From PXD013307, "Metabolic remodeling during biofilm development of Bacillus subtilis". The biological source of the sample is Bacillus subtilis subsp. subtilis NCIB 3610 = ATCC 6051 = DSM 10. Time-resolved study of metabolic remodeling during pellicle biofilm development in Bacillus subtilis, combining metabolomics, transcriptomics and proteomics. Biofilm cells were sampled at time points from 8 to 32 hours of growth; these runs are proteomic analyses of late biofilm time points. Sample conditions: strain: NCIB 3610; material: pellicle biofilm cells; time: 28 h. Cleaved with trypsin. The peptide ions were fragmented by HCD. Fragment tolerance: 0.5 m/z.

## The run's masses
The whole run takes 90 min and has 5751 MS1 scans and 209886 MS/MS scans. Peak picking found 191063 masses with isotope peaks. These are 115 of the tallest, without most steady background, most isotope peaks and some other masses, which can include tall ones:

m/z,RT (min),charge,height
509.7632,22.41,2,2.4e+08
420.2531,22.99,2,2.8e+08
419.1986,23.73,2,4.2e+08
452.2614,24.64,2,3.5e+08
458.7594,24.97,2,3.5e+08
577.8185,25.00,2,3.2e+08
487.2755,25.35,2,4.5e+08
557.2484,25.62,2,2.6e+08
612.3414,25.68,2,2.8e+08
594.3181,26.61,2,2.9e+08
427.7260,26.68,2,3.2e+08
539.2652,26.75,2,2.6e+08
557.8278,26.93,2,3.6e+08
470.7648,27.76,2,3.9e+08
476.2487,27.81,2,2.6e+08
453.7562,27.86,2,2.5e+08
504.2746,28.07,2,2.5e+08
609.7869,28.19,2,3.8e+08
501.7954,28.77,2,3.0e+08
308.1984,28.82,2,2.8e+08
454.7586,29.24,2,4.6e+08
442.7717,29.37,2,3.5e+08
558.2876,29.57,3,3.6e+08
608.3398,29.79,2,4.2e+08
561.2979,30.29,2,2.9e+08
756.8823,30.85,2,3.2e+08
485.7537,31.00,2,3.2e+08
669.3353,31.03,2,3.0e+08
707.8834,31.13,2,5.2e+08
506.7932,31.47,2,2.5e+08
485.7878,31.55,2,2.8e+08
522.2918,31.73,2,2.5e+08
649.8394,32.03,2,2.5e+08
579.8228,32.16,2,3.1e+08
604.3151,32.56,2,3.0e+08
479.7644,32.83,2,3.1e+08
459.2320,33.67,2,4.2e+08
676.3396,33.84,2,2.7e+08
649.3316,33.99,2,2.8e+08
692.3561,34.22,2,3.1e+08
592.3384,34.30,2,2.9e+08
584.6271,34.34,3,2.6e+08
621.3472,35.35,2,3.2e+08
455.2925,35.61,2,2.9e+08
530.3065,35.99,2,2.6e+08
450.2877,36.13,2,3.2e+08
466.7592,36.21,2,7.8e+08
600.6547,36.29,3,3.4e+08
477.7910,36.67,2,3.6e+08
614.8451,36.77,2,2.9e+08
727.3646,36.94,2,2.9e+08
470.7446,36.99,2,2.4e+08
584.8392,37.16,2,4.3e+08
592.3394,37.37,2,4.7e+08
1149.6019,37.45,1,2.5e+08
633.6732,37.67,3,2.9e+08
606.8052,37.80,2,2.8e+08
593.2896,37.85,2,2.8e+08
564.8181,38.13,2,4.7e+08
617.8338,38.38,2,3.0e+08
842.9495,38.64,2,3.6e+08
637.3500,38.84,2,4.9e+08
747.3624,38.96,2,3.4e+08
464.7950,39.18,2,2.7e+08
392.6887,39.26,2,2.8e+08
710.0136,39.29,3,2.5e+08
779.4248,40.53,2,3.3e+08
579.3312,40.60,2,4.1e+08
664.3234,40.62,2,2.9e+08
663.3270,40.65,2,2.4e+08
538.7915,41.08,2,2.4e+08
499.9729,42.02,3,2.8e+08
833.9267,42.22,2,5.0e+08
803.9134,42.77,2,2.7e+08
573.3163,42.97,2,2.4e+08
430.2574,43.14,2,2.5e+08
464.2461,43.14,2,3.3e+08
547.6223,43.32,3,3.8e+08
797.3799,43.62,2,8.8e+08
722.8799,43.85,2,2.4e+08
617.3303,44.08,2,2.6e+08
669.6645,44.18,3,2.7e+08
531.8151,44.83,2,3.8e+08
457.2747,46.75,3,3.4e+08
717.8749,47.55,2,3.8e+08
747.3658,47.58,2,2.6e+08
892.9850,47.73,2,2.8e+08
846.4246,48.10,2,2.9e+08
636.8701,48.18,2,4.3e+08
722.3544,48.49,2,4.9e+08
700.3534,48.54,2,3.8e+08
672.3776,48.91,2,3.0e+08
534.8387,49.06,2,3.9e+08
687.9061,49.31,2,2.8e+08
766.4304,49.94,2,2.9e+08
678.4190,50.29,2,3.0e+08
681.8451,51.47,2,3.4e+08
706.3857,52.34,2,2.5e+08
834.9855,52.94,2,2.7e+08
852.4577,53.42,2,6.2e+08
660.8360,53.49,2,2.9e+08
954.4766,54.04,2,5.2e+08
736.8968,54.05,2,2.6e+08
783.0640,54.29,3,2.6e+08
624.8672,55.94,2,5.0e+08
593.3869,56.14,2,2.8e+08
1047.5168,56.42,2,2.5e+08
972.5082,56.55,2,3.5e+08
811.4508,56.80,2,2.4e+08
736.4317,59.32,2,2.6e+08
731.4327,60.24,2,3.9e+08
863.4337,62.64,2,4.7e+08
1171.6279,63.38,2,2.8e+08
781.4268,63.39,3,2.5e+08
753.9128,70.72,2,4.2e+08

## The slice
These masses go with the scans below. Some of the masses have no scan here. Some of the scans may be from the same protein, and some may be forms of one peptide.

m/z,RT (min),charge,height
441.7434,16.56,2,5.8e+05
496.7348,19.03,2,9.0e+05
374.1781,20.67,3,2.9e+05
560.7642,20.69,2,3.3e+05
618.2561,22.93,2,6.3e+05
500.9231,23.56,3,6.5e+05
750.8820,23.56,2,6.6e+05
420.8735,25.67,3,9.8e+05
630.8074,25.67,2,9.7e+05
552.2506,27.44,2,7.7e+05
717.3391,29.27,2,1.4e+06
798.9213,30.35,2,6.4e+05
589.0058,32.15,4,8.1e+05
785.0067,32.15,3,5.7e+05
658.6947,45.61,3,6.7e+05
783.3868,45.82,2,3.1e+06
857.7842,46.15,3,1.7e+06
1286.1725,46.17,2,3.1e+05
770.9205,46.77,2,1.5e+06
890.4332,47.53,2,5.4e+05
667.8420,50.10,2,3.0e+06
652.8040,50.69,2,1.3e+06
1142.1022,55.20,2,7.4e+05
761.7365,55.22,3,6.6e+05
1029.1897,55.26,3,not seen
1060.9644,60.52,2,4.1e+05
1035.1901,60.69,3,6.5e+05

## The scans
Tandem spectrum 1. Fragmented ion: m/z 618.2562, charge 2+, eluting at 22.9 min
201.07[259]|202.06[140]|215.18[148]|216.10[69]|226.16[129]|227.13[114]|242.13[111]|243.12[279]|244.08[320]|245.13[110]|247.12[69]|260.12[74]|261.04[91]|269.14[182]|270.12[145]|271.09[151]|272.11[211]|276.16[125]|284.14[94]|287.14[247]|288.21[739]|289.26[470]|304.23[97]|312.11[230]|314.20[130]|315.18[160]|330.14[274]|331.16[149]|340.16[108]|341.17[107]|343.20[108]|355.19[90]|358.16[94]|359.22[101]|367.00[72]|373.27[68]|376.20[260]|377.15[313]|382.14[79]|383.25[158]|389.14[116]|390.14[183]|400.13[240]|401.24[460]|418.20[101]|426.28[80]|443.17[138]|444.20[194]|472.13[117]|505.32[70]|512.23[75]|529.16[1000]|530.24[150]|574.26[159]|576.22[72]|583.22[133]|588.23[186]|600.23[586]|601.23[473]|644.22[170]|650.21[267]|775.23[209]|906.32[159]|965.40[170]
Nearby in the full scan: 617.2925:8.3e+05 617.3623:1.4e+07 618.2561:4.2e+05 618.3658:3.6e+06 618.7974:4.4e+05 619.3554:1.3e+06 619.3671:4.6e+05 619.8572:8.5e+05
Labelled peaks:
304.23: y2 +ER
529.16: y4 +PQ
644.22: y5 +D
775.23: y6 +M
906.32: y7 +M
201.07: b2 +EA
330.14: b3 +E
512.23: y4-NH3
312.11: b3-H2O
443.17: b4-H2O
530.24: y4 isotope
Best match: EAEMMDPQER, 99%
Protein: Polyketide synthase PksM (pksM, P40872)

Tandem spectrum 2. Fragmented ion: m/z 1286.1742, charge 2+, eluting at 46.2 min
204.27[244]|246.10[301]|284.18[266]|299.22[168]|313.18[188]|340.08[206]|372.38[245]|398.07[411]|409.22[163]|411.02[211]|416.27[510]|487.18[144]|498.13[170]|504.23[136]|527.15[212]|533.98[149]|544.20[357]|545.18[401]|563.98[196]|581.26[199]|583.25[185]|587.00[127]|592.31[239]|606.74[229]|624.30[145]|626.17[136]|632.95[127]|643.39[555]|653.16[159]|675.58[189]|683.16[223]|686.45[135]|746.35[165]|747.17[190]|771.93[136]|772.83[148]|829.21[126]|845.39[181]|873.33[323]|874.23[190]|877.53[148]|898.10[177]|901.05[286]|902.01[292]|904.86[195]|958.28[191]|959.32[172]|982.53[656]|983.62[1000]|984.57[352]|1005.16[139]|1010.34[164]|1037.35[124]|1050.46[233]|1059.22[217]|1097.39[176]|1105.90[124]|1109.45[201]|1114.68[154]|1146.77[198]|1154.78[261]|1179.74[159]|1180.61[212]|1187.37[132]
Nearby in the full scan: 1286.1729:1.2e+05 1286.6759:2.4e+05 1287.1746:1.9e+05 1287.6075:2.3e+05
Labelled peaks:
246.10: y2 +VK
416.27: y4 +GL
544.20: y5 +Q
643.39: y6 +V
982.53: y9 +PIE
1097.39: y10 +D
958.28: b9
398.07: y4-H2O
284.18: b3-H2O
746.35: b7-H2O
873.33: a8
Best match: TISYVEAHGTGTSLGDPIEVQGLVK, 99%
Protein: Polyketide synthase PksM (pksM, P40872)

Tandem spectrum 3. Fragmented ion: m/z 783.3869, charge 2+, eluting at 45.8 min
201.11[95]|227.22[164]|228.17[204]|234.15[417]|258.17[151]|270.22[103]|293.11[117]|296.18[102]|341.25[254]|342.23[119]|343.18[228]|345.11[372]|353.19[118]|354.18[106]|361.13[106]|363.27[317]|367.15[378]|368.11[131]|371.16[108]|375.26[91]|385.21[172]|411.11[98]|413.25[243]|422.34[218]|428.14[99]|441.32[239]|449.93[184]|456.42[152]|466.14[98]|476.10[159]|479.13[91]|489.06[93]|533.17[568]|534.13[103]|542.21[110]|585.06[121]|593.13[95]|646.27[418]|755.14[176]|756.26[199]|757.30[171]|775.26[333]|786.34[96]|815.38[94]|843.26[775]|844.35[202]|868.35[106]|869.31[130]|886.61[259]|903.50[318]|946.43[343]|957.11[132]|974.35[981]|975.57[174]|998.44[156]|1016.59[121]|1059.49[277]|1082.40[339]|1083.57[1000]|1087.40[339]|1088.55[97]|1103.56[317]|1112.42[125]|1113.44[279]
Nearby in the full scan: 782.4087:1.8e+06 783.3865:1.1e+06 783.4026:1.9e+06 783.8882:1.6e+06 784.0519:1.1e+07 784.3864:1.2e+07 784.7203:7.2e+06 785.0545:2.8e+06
Labelled peaks:
755.14: y5
868.35: y6 +I
1112.42: y8 +DE
227.22: b2 +IL
341.25: b3 +N
974.35: b8
1103.56: b9 +E
775.26: precursor-NH3++
Best match: ILNLDEIYEQC(cam)R, 90%
Protein: Polyketide synthase PksM (pksM, P40872)

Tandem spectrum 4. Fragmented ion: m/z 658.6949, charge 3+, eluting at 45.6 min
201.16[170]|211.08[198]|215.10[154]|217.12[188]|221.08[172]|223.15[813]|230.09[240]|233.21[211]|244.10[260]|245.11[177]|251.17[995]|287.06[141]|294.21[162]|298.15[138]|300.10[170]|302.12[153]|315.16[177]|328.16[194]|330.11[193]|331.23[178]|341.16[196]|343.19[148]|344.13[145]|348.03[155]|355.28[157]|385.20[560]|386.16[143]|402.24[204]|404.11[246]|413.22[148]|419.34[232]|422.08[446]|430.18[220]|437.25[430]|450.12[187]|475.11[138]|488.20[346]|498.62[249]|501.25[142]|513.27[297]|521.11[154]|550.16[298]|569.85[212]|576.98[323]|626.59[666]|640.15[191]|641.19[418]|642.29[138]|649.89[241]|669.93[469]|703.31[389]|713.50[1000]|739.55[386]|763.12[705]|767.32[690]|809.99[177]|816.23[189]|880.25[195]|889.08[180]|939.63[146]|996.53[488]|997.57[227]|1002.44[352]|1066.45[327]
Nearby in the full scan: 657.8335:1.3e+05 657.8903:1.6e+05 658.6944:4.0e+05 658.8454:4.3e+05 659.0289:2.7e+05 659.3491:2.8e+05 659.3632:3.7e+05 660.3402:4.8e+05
Labelled peaks:
385.20: y3 +PLR
513.27: y4 +K
626.59: y5 +L
739.55: y6 +L
939.63: y8 +TV
996.53: y9 +G
576.98: y11++ +GV
641.19: y12++ +E
669.93: y13++ +G
713.50: y14++ +S
763.12: y15++ +V
230.09: b3 +GGD
287.06: b4 +G
450.12: b5 +Y
386.16: y3 isotope
997.57: y9 isotope
Best match: GGDGYVSGEGVGTVLLKPLR, 99%
Protein: Polyketide synthase PksM (pksM, P40872)

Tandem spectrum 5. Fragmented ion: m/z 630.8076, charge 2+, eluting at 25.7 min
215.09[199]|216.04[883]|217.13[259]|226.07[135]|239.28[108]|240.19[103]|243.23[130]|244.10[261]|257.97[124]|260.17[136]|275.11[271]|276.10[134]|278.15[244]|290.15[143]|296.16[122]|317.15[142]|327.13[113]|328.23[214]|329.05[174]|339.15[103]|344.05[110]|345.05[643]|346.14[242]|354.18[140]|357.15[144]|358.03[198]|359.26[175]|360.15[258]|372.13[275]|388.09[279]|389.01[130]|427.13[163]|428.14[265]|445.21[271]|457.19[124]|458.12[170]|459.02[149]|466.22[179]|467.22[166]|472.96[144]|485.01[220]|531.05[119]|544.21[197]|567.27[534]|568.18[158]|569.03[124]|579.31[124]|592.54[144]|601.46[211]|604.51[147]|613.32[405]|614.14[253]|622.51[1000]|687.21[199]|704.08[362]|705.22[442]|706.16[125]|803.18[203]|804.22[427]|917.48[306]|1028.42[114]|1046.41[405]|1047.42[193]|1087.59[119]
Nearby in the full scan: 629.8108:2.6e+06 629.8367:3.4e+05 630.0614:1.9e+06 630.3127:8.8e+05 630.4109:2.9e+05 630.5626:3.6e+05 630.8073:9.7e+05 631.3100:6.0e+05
Labelled peaks:
278.15: y2 +MK
466.22: y4 +GM
567.27: y5 +T
704.08: y6 +H
803.18: y7 +V
216.04: b2 +SQ
345.05: b3 +E
458.12: b4 +L
260.17: y2-H2O
687.21: y6-NH3
1028.42: y9-NH3
327.13: b3-H2O
317.15: a3
568.18: y5 isotope
Best match: SQELVHTGMMK, 99%
Protein: Polyketide synthase PksM (pksM, P40872)

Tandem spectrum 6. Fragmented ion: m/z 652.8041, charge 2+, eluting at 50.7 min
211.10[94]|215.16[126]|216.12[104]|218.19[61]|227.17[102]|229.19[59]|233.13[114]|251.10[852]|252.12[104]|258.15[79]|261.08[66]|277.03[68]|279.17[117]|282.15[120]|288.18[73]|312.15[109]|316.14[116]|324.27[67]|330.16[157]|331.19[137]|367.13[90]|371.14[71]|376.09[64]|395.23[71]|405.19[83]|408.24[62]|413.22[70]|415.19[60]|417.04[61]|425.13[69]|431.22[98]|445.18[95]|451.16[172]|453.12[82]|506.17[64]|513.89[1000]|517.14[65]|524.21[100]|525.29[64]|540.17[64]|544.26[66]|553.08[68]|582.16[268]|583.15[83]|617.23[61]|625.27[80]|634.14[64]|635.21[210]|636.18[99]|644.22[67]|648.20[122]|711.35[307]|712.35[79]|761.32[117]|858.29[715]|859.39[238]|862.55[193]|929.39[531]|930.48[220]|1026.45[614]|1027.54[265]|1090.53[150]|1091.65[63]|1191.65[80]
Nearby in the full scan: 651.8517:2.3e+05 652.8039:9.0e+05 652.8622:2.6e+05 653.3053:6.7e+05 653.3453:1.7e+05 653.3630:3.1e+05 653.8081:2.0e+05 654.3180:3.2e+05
Labelled peaks:
288.18: y2 +LR
451.16: y3 +Y
582.16: y4 +M
711.35: y5 +E
858.29: y6 +F
929.39: y7 +A
1026.45: y8 +P
513.89: y8++
279.17: b2 +DY
376.09: b3 +P
261.08: b2-H2O
251.10: a2
583.15: y4 isotope
712.35: y5 isotope
859.39: y6 isotope
930.48: y7 isotope
1027.54: y8 isotope
Best match: DYPAFEMYLR, 99%
Protein: Polyketide synthase PksM (pksM, P40872)

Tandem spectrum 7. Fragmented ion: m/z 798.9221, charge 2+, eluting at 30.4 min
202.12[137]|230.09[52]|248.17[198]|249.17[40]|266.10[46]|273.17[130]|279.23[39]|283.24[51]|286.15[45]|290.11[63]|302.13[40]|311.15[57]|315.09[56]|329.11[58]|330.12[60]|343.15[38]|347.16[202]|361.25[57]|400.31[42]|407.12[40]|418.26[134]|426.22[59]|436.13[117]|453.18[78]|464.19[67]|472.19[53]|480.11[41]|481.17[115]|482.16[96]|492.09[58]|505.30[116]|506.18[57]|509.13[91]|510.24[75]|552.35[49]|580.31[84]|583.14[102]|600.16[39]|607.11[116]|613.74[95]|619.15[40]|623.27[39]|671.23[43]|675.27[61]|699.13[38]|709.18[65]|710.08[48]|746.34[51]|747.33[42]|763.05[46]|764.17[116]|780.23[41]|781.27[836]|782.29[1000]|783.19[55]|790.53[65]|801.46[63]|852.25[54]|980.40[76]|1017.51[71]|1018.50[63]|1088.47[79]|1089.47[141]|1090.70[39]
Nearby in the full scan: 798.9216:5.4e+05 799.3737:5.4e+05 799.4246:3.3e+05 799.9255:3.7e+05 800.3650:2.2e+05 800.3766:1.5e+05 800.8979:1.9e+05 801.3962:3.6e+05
Labelled peaks:
248.17: y2 +TK
361.25: y3 +L
418.26: y4 +G
505.30: y5 +S
1017.51: y11
613.74: y13++ +HA
202.12: b2 +SN
315.09: b3 +I
580.31: b6 +GHA
230.09: y2-H2O
343.15: y3-H2O
481.17: a5
552.35: a6
509.13: b5 or y11++
Best match: SNIGHAEAAAGISGLTK, 99%
Protein: Polyketide synthase PksM (pksM, P40872)

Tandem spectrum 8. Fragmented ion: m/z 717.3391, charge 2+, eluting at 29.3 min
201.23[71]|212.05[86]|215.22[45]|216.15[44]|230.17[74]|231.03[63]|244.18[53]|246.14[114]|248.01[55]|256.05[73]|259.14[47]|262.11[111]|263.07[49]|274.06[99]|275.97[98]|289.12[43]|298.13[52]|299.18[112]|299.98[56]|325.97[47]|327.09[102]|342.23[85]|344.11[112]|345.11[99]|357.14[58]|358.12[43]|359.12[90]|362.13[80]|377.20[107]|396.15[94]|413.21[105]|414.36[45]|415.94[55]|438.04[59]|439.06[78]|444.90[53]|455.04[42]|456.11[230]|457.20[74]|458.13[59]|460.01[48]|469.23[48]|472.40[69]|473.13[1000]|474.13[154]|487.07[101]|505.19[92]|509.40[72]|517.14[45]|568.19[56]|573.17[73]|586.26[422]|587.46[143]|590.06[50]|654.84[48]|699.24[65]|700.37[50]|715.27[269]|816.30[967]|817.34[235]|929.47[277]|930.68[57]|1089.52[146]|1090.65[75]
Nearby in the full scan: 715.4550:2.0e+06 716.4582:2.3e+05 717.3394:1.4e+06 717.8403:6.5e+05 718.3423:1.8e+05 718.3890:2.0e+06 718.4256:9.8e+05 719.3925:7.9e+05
Labelled peaks:
262.11: y2 +SR
473.13: y4 +PN
586.26: y5 +I
715.27: y6 +E
816.30: y7 +T
929.47: y8 +I
1089.52: y9 +C(cam)
230.17: b3 +AGT
345.11: b4 +D
505.19: b5 +C(cam)
244.18: y2-H2O
359.12: y3-NH3
568.19: y5-H2O
212.05: b3-H2O
327.09: b4-H2O
487.07: b5-H2O
456.11: y4-NH3 or y8-H2O++
474.13: y4 isotope
817.34: y7 isotope
1090.65: y9 isotope
Best match: AGTDC(cam)ITEIPNSR, 99%
Protein: Polyketide synthase PksM (pksM, P40872)

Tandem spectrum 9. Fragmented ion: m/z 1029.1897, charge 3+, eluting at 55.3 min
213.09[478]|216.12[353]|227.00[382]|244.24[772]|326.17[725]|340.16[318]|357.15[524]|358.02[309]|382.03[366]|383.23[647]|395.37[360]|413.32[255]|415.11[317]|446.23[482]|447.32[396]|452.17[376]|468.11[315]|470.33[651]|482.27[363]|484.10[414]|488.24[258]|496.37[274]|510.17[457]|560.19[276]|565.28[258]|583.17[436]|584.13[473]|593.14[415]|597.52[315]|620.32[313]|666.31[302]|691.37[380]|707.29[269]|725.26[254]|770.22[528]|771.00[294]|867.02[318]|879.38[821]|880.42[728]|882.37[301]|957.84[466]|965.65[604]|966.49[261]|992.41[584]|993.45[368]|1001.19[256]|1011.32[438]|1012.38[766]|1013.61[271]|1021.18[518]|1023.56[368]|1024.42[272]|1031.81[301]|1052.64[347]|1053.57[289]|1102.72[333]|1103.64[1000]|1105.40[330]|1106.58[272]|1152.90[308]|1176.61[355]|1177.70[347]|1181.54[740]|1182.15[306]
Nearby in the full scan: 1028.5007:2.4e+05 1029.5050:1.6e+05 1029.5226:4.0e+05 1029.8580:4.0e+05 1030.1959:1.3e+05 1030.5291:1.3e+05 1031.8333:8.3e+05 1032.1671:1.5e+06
Labelled peaks:
244.24: y2 +PK
620.32: y5 +GRY
691.37: y6 +A
879.38: y8 +GM
992.41: y9 +I
1105.40: y10 +I
1176.61: y11 +A
965.65: y18++
1052.64: y20++ +SS
1152.90: y22++ +VT
1181.54: y23++ +G
216.12: b2 +QS
725.26: b7
707.29: b7-H2O
993.45: y9 isotope
1106.58: y10 isotope
Best match: QSPSPIDGVTSSPEIGEDIAIIGMAGRYPK, 90%
Protein: Polyketide synthase PksM (pksM, P40872)

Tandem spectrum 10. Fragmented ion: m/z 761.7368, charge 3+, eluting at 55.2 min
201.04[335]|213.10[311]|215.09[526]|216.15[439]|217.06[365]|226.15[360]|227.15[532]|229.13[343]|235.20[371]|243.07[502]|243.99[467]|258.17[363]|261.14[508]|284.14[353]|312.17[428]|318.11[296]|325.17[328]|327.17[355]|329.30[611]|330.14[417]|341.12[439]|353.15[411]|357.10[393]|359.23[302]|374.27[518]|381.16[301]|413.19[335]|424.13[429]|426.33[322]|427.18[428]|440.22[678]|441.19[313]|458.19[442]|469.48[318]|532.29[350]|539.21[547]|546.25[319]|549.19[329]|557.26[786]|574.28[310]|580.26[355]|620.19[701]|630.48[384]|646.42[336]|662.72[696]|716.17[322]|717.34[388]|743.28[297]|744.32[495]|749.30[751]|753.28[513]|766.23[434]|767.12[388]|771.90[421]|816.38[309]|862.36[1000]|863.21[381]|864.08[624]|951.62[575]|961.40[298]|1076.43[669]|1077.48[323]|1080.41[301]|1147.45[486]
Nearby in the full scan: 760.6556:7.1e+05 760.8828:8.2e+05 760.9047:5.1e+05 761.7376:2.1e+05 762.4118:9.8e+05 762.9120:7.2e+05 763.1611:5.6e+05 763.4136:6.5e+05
Labelled peaks:
549.19: y4
620.19: y5 +A
749.30: y6 +E
862.36: y7 +I
961.40: y8 +V
1076.43: y9 +D
1147.45: y10 +A
771.90: y14++
864.08: y16++ +PS
357.10: b4
458.19: b5 +T
557.26: b6 +V
863.21: y7 isotope
1077.48: y9 isotope
Best match: VSGITVPSPVAQADVIEAC(cam)LEK, 99%
Protein: Polyketide synthase PksM (pksM, P40872)

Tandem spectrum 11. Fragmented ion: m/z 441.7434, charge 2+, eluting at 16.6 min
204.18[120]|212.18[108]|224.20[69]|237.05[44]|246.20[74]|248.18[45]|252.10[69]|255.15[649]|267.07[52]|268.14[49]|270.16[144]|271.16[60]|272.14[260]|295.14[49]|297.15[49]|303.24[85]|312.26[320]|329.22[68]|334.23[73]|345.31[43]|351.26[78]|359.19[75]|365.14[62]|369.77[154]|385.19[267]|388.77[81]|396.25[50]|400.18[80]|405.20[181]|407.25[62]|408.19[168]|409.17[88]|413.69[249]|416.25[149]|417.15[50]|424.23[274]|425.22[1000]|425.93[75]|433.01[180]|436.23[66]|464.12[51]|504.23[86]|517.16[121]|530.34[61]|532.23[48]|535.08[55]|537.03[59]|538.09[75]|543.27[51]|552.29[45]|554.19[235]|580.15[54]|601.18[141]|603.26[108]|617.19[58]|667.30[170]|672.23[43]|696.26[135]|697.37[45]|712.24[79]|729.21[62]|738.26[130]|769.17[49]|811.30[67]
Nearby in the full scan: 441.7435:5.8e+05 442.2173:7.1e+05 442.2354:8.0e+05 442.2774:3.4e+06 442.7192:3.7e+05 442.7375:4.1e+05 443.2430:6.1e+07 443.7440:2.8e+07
Labelled peaks:
204.18: y2 +GK
303.24: y3 +V
554.19: y5 +NH
667.30: y6 +I
738.26: y7 +A
369.77: y7++
329.22: b4
580.15: b6 +NH
425.22: b5-H2O
433.01: precursor-H2O++
Best match: GSAINHVGK, 99%
Protein: Polyketide synthase PksM (pksM, P40872)

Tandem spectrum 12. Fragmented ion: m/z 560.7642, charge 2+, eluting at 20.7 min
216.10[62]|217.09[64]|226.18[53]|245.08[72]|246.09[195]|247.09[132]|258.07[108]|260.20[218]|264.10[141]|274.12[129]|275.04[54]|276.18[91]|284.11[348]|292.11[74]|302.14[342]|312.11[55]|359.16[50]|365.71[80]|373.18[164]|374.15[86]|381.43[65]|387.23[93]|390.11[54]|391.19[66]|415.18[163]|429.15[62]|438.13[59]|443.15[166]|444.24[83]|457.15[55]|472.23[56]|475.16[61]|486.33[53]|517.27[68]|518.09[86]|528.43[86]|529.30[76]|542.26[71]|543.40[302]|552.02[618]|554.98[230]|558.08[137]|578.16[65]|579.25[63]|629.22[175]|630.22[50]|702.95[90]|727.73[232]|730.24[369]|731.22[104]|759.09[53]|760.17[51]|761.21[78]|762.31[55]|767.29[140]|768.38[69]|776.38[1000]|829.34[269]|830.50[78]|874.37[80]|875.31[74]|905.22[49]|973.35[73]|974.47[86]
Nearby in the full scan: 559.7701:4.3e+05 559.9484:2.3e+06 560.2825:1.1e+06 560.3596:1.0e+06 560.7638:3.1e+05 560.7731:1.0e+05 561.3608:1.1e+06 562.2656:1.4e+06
Labelled peaks:
312.11: y2 +HR
443.15: y3 +M
558.08: y4 +D
629.22: y5 +A
730.24: y6 +T
365.71: y6++
829.34: y7 +V
415.18: y7++
292.11: b2 +QY
391.19: b3 +V
974.47: y8-H2O
274.12: b2-H2O
373.18: b3-H2O
475.16: b4-NH3
264.10: a2
552.02: precursor-H2O++
630.22: y5 isotope
731.22: y6 isotope
830.50: y7 isotope
Best match: QYVTADMHR, 99%
Protein: Polyketide synthase PksM (pksM, P40872)

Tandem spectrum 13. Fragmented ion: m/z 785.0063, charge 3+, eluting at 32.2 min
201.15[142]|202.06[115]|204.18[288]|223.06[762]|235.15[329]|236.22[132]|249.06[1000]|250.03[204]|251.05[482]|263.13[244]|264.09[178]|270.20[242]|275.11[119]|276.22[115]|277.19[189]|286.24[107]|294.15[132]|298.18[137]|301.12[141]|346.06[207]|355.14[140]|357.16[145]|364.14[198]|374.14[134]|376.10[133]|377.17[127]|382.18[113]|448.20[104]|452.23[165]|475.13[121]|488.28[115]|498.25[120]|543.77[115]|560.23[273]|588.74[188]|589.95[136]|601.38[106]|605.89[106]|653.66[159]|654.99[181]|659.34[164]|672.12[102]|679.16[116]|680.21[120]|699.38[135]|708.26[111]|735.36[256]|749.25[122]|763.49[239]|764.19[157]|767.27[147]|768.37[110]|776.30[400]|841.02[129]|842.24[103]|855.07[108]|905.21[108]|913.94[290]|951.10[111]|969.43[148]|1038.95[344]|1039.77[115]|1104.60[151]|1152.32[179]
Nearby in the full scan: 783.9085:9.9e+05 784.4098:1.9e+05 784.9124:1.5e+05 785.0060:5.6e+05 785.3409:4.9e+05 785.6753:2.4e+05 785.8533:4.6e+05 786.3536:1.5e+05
Labelled peaks:
204.18: y2 +GK
452.23: y4 +TF
749.25: y6 +C(cam)H
969.43: y8 +GY
764.19: y13++
913.94: y17++
1038.95: y19++ +SY
277.19: b2 +YI
364.14: b3 +S
249.06: a2
Best match: YISYGSVGMHSSDGYC(cam)HTFGK, 90%
Protein: Polyketide synthase PksM (pksM, P40872)

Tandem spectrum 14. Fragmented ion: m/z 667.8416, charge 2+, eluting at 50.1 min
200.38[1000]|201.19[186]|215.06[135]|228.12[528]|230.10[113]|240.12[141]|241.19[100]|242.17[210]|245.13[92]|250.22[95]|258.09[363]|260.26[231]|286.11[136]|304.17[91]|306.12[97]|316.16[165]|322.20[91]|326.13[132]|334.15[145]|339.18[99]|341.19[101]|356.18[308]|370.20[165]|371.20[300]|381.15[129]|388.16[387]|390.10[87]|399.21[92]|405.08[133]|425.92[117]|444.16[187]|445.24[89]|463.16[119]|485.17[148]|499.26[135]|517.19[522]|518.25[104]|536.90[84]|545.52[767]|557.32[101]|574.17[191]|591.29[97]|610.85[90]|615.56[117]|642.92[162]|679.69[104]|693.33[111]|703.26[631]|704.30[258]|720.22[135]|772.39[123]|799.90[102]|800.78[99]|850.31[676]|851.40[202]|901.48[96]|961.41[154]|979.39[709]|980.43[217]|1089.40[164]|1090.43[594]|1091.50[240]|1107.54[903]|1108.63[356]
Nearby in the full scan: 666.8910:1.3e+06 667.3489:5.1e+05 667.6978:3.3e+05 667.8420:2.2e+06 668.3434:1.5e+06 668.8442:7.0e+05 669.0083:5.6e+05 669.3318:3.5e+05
Labelled peaks:
260.26: y2 +LK
388.16: y3 +Q
517.19: y4 +E
703.26: y5 +W
850.31: y6 +F
979.39: y7 +E
1107.54: y8 +Q
610.85: y9++ +I
228.12: b2 +NI
356.18: b3 +Q
485.17: b4 +E
242.17: y2-H2O
370.20: y3-H2O
961.41: y7-H2O
1090.43: y8-NH3
339.18: b3-NH3
518.25: y4 isotope
704.30: y5 isotope
851.40: y6 isotope
980.43: y7 isotope
1091.50: y8-NH3 isotope
1108.63: y8 isotope
Best match: NIQEFWEQLK, 99%
Protein: Polyketide synthase PksM (pksM, P40872)

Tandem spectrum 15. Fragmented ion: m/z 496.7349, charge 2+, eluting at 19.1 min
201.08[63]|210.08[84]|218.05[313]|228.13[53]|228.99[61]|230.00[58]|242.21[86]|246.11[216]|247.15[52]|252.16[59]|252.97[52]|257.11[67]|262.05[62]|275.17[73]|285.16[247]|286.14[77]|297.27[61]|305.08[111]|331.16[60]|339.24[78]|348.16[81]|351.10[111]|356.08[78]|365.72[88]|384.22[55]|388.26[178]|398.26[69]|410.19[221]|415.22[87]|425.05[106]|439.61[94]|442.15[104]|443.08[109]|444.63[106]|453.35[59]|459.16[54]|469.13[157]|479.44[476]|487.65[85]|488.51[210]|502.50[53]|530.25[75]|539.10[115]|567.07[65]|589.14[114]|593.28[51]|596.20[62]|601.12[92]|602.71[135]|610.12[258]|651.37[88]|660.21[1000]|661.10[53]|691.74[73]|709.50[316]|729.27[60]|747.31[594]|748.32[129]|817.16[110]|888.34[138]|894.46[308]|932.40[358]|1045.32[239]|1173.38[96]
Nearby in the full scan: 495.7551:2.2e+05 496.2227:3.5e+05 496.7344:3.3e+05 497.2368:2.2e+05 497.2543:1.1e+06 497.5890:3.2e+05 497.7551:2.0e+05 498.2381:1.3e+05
Labelled peaks:
442.15: y4
589.14: y5 +F
660.21: y6 +A
747.31: y7 +S
439.61: y8++ +M
246.11: b2 +NM
388.26: b7++
201.08: y2-NH3
425.05: y4-NH3
729.27: y7-H2O
228.13: b2-H2O
228.99: b2-NH3
218.05: y2 or a2
305.08: y3 or a3
487.65: precursor-H2O++
661.10: y6 isotope
748.32: y7 isotope
Best match: NMSAFHSAK, 99%
Protein: Polyketide synthase PksM (pksM, P40872)

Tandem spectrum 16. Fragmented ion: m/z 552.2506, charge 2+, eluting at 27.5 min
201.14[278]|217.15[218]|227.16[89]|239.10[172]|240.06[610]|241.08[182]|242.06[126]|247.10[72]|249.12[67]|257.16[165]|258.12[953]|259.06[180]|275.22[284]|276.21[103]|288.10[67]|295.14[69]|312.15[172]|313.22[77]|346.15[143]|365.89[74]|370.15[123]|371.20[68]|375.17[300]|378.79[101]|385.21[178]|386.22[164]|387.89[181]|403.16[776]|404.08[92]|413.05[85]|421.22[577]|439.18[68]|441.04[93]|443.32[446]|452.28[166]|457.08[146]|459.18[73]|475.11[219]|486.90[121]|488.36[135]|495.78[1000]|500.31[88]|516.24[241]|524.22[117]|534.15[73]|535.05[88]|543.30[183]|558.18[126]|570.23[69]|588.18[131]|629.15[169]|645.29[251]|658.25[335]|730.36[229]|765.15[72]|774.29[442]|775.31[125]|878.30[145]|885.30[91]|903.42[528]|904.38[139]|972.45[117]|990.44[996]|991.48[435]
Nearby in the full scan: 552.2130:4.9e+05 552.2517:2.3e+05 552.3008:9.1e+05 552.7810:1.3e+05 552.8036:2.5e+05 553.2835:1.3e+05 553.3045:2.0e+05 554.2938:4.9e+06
Compared with scan 12, the neutral mass is about 17.03 Da lighter. Recurring here: scan 12's y2, y3, y4, y5, y6 and y6++. Shifted by that mass: that scan's b2 to 275.22.
Labelled peaks:
312.15: y2 +HR
443.32: y3 +M
558.18: y4 +D
629.15: y5 +A
730.36: y6 +T
365.89: y6++
275.22: b2 +(pyro)-QY
475.11: b4 +VT
295.14: y2-NH3
257.16: b2-H2O
258.12: b2-NH3
774.29: b7-H2O
247.10: a2
346.15: a3
543.30: precursor-H2O++
Best match: (pyro)-QYVTADMHR, 99%
Protein: Polyketide synthase PksM (pksM, P40872)

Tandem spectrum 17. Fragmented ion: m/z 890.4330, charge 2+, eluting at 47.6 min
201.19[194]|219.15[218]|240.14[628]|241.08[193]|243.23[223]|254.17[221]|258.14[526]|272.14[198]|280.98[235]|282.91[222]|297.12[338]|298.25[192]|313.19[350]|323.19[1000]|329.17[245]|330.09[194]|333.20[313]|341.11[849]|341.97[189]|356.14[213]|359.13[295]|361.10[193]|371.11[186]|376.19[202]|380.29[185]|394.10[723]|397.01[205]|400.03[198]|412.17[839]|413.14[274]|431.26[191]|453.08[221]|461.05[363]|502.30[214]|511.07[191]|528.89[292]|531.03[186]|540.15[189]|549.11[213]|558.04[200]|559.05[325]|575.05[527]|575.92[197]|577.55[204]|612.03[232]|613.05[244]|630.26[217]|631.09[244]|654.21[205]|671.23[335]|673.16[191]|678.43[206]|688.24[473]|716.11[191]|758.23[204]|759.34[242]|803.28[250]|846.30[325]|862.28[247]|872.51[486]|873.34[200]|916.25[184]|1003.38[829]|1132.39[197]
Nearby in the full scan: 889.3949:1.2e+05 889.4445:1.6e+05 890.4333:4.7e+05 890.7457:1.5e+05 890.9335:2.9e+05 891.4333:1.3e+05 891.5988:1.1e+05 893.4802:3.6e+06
Labelled peaks:
333.20: y2 +WK
461.05: y3 +Q
575.05: y4 +N
688.24: y5 +L
803.28: y6 +D
916.25: y7 +I
1003.38: y8 +S
502.30: y8++
1132.39: y9 +E
258.14: b2 +EQ
359.13: b3 +T
341.11: b3-H2O
412.17: b4-H2O
559.05: b5-H2O
630.26: b6-H2O
631.09: b6-NH3
759.34: b7-H2O
846.30: b8-H2O
549.11: a5
575.92: y4 isotope
Best match: EQTAFAESIDLNQWK, 99%
Protein: Polyketide synthase PksM (pksM, P40872)

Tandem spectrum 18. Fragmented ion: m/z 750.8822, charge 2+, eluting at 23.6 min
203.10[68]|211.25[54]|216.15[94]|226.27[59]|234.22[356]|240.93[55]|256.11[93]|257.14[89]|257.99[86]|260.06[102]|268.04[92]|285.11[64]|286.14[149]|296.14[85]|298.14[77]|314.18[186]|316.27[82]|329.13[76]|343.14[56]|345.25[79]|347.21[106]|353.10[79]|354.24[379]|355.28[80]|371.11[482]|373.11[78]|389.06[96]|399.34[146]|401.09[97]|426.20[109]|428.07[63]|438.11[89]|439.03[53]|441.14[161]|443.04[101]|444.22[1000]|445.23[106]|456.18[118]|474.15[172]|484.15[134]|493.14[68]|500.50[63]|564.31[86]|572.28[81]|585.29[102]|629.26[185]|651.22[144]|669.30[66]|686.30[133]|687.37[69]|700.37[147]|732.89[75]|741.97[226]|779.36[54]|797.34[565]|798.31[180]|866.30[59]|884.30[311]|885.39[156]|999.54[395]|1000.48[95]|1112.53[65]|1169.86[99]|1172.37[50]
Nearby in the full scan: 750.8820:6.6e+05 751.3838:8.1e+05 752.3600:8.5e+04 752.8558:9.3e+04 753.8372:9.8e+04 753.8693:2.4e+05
Labelled peaks:
234.22: y2 +SK
347.21: y3 +L
444.22: y4 +P
572.28: y5 +K
629.26: y6 +G
700.37: y7 +A
797.34: y8 +P
399.34: y8++
884.30: y9 +S
443.04: y9++
999.54: y10 +D
500.50: y10++
1112.53: y11 +L
585.29: y12++ +G
389.06: b4
216.15: y2-H2O
329.13: y3-H2O
426.20: y4-H2O
779.36: y8-H2O
314.18: b3-H2O
371.11: b4-H2O
484.15: b5-H2O
474.15: a5
686.30: b7-H2O or y14++
741.97: precursor-H2O++
445.23: y4 isotope
798.31: y8 isotope
885.39: y9 isotope
1000.48: y10 isotope
Best match: ESDGLDSPAGKPLSK, 99%
Protein: Polyketide synthase PksM (pksM, P40872)

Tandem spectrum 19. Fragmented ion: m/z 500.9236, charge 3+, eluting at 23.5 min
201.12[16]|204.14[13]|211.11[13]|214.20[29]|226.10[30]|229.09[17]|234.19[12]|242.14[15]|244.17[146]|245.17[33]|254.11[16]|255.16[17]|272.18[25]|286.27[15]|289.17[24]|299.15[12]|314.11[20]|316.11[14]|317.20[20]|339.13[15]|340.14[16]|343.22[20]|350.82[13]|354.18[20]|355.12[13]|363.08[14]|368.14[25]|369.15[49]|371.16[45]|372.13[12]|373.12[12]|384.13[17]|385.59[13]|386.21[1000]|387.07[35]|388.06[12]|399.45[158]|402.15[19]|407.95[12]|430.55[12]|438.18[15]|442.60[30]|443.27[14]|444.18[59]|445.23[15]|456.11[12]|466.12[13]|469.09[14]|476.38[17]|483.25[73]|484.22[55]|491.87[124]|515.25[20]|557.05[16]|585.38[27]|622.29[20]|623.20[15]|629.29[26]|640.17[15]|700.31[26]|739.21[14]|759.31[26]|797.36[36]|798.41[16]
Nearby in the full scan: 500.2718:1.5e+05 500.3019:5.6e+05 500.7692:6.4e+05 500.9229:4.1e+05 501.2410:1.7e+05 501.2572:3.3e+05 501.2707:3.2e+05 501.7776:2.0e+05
The same neutral mass as scan 18, in a different charge state and at about the same time. Shared peaks include that scan's y4, y6, y7, y8, y8++, y9++ and y12++.
Labelled peaks:
444.18: y4
629.29: y6 +GK
700.31: y7 +A
797.36: y8 +P
399.45: y8++
442.60: y9++ +S
585.38: y12++ +GLD
445.23: y4 isotope
798.41: y8 isotope
Best match: ESDGLDSPAGKPLSK, 99%
Protein: Polyketide synthase PksM (pksM, P40872)

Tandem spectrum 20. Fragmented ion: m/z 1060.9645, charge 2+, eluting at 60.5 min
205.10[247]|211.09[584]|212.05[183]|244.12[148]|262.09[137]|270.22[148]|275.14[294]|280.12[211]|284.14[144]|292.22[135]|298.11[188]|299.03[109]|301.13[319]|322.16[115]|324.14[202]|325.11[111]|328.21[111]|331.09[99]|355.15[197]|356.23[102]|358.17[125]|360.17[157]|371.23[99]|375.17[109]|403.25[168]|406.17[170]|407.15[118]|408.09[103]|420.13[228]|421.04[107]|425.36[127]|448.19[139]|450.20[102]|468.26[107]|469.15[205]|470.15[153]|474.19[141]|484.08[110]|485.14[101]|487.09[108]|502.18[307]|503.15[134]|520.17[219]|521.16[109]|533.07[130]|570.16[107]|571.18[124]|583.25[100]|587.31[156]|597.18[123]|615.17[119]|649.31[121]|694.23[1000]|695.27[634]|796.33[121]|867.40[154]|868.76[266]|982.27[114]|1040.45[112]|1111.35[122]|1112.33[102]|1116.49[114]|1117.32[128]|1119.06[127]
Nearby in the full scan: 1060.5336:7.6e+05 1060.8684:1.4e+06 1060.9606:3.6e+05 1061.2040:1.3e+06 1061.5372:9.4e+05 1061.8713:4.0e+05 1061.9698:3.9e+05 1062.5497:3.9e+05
Labelled peaks:
322.16: y2 +FR
469.15: y3 +F
597.18: y4 +Q
694.23: y5 +P
1116.49: y8 +C(cam)FD
244.12: b2 +WG
301.13: b3 +G
448.19: b4 +F
420.13: a4
Best match: WGGFIEEADC(cam)FDPQFFR, 90%
Protein: Polyketide synthase PksM (pksM, P40872)

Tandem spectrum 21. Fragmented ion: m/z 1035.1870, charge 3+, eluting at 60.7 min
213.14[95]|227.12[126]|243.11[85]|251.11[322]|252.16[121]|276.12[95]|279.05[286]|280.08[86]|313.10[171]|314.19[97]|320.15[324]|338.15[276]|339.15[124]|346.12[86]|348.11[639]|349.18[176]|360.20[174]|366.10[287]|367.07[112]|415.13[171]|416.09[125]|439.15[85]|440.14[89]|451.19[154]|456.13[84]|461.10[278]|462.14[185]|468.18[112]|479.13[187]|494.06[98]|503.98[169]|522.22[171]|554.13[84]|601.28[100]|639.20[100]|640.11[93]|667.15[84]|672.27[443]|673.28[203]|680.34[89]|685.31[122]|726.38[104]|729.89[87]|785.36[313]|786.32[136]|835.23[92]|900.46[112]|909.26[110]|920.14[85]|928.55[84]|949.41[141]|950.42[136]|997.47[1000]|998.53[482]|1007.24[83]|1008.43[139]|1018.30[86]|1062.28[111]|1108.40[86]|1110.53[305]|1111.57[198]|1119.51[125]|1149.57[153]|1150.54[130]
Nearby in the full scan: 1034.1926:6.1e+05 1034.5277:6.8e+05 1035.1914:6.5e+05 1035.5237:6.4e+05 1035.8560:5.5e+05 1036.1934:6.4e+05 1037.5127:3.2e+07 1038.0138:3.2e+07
Labelled peaks:
360.20: y3 +ANR
601.28: y5 +QI
672.27: y6 +A
949.41: y8 +NY
1149.57: y10 +SL
680.34: y12++ +PL
279.05: b2 +DY
366.10: b3 +S
479.13: b4 +L
348.11: b3-H2O
251.11: a2
338.15: a3
451.19: a4
673.28: y6 isotope
1150.54: y10 isotope
Best match: DYSLIGAEALSEHNPFPLSLNYAQIANR, 90%
Protein: Polyketide synthase PksM (pksM, P40872)

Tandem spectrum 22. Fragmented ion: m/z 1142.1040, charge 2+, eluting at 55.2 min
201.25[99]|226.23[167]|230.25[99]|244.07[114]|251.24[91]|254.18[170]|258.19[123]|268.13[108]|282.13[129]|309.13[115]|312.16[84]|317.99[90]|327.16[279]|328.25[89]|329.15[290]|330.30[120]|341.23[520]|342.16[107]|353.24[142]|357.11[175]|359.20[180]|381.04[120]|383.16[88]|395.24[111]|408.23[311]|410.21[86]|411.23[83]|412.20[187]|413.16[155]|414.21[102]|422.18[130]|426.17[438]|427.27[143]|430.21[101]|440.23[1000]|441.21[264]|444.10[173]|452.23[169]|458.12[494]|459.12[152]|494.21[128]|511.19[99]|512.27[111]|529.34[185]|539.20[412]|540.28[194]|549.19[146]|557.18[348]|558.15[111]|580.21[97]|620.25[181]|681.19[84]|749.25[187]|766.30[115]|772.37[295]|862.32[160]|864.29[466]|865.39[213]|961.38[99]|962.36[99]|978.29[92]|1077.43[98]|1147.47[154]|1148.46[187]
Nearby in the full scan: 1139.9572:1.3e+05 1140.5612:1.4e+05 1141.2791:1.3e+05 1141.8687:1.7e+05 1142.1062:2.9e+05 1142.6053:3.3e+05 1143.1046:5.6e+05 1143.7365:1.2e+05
Same neutral mass as scan 10, at another charge and at about the same time. Recurring here: that scan's b6, y4, y5, y6, y7, y8, y10 and y16++.
Labelled peaks:
549.19: y4
620.25: y5 +A
749.25: y6 +E
862.32: y7 +I
961.38: y8 +V
1147.47: y10 +AD
864.29: y16++
244.07: b3 +VSG
357.11: b4 +I
458.12: b5 +T
557.18: b6 +V
440.23: b5-H2O
539.20: b6-H2O
329.15: a4
430.21: a5
529.34: a6
441.21: b5-H2O isotope
459.12: b5 isotope
540.28: b6-H2O isotope
558.15: b6 isotope
Best match: VSGITVPSPVAQADVIEAC(cam)LEK, 99%
Protein: Polyketide synthase PksM (pksM, P40872)

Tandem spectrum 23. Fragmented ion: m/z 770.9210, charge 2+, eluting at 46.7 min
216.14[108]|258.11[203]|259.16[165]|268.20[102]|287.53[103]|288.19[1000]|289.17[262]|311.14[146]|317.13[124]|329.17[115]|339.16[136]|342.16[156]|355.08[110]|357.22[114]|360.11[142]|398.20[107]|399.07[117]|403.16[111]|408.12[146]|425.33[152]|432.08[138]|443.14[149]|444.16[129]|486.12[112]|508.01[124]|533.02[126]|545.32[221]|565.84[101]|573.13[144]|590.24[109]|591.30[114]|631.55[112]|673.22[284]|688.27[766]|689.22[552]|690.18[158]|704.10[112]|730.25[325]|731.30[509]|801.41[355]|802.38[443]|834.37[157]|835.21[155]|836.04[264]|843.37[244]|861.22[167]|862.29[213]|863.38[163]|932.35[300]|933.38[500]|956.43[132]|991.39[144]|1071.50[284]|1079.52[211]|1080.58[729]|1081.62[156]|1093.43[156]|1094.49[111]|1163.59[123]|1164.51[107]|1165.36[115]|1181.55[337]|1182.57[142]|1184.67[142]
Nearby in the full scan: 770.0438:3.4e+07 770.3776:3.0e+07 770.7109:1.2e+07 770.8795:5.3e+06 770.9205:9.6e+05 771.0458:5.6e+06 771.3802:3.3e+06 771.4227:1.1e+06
Labelled peaks:
288.19: y2 +LR
673.22: y6
843.37: y8 +AV
956.43: y9 +L
1071.50: y10 +D
1184.67: y11 +I
258.11: b3 +EGA
357.22: b4 +V
342.16: y3-NH3
339.16: b4-H2O
329.17: a4
Best match: EGAVIDLAVGQEALR, 99%
Protein: Polyketide synthase PksM (pksM, P40872)

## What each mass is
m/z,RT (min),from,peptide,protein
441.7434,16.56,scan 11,GSAINHVGK,pksM
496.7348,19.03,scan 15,NMSAFHSAK,pksM
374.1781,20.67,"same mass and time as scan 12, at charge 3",QYVTADMHR,pksM
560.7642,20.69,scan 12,QYVTADMHR,pksM
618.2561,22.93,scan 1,EAEMMDPQER,pksM
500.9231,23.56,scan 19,ESDGLDSPAGKPLSK,pksM
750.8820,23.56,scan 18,ESDGLDSPAGKPLSK,pksM
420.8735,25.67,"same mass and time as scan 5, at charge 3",SQELVHTGMMK,pksM
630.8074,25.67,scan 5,SQELVHTGMMK,pksM
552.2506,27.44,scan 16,(pyro)-QYVTADMHR,pksM
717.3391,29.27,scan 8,AGTDC(cam)ITEIPNSR,pksM
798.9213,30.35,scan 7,SNIGHAEAAAGISGLTK,pksM
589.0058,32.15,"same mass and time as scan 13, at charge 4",YISYGSVGMHSSDGYC(cam)HTFGK,pksM
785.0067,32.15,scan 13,YISYGSVGMHSSDGYC(cam)HTFGK,pksM
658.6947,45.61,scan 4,GGDGYVSGEGVGTVLLKPLR,pksM
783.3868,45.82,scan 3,ILNLDEIYEQC(cam)R,pksM
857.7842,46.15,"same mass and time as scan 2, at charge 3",TISYVEAHGTGTSLGDPIEVQGLVK,pksM
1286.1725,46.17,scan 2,TISYVEAHGTGTSLGDPIEVQGLVK,pksM
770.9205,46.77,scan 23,EGAVIDLAVGQEALR,pksM
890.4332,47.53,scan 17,EQTAFAESIDLNQWK,pksM
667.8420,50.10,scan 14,NIQEFWEQLK,pksM
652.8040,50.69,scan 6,DYPAFEMYLR,pksM
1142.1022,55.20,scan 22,VSGITVPSPVAQADVIEAC(cam)LEK,pksM
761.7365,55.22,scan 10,VSGITVPSPVAQADVIEAC(cam)LEK,pksM
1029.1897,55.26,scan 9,QSPSPIDGVTSSPEIGEDIAIIGMAGRYPK,pksM
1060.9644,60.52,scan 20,WGGFIEEADC(cam)FDPQFFR,pksM
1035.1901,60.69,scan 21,DYSLIGAEALSEHNPFPLSLNYAQIANR,pksM

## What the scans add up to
- Scans 1, 2, 3, 4, 5, 6, 7, 8, 9, 10, 11, 12, 13, 14, 15, 16, 17, 18, 19, 20, 21, 22 and 23: 20 peptides of Polyketide synthase PksM (pksM, P40872). These scans cover residues 101-109, 111-125, 131-153, 163-177, 267-275, 291-300, 378-407, 410-432, 437-468, 473-482, 524-551, 605-645, 660-690, 697-721 and 740-756 of its 4262 residues.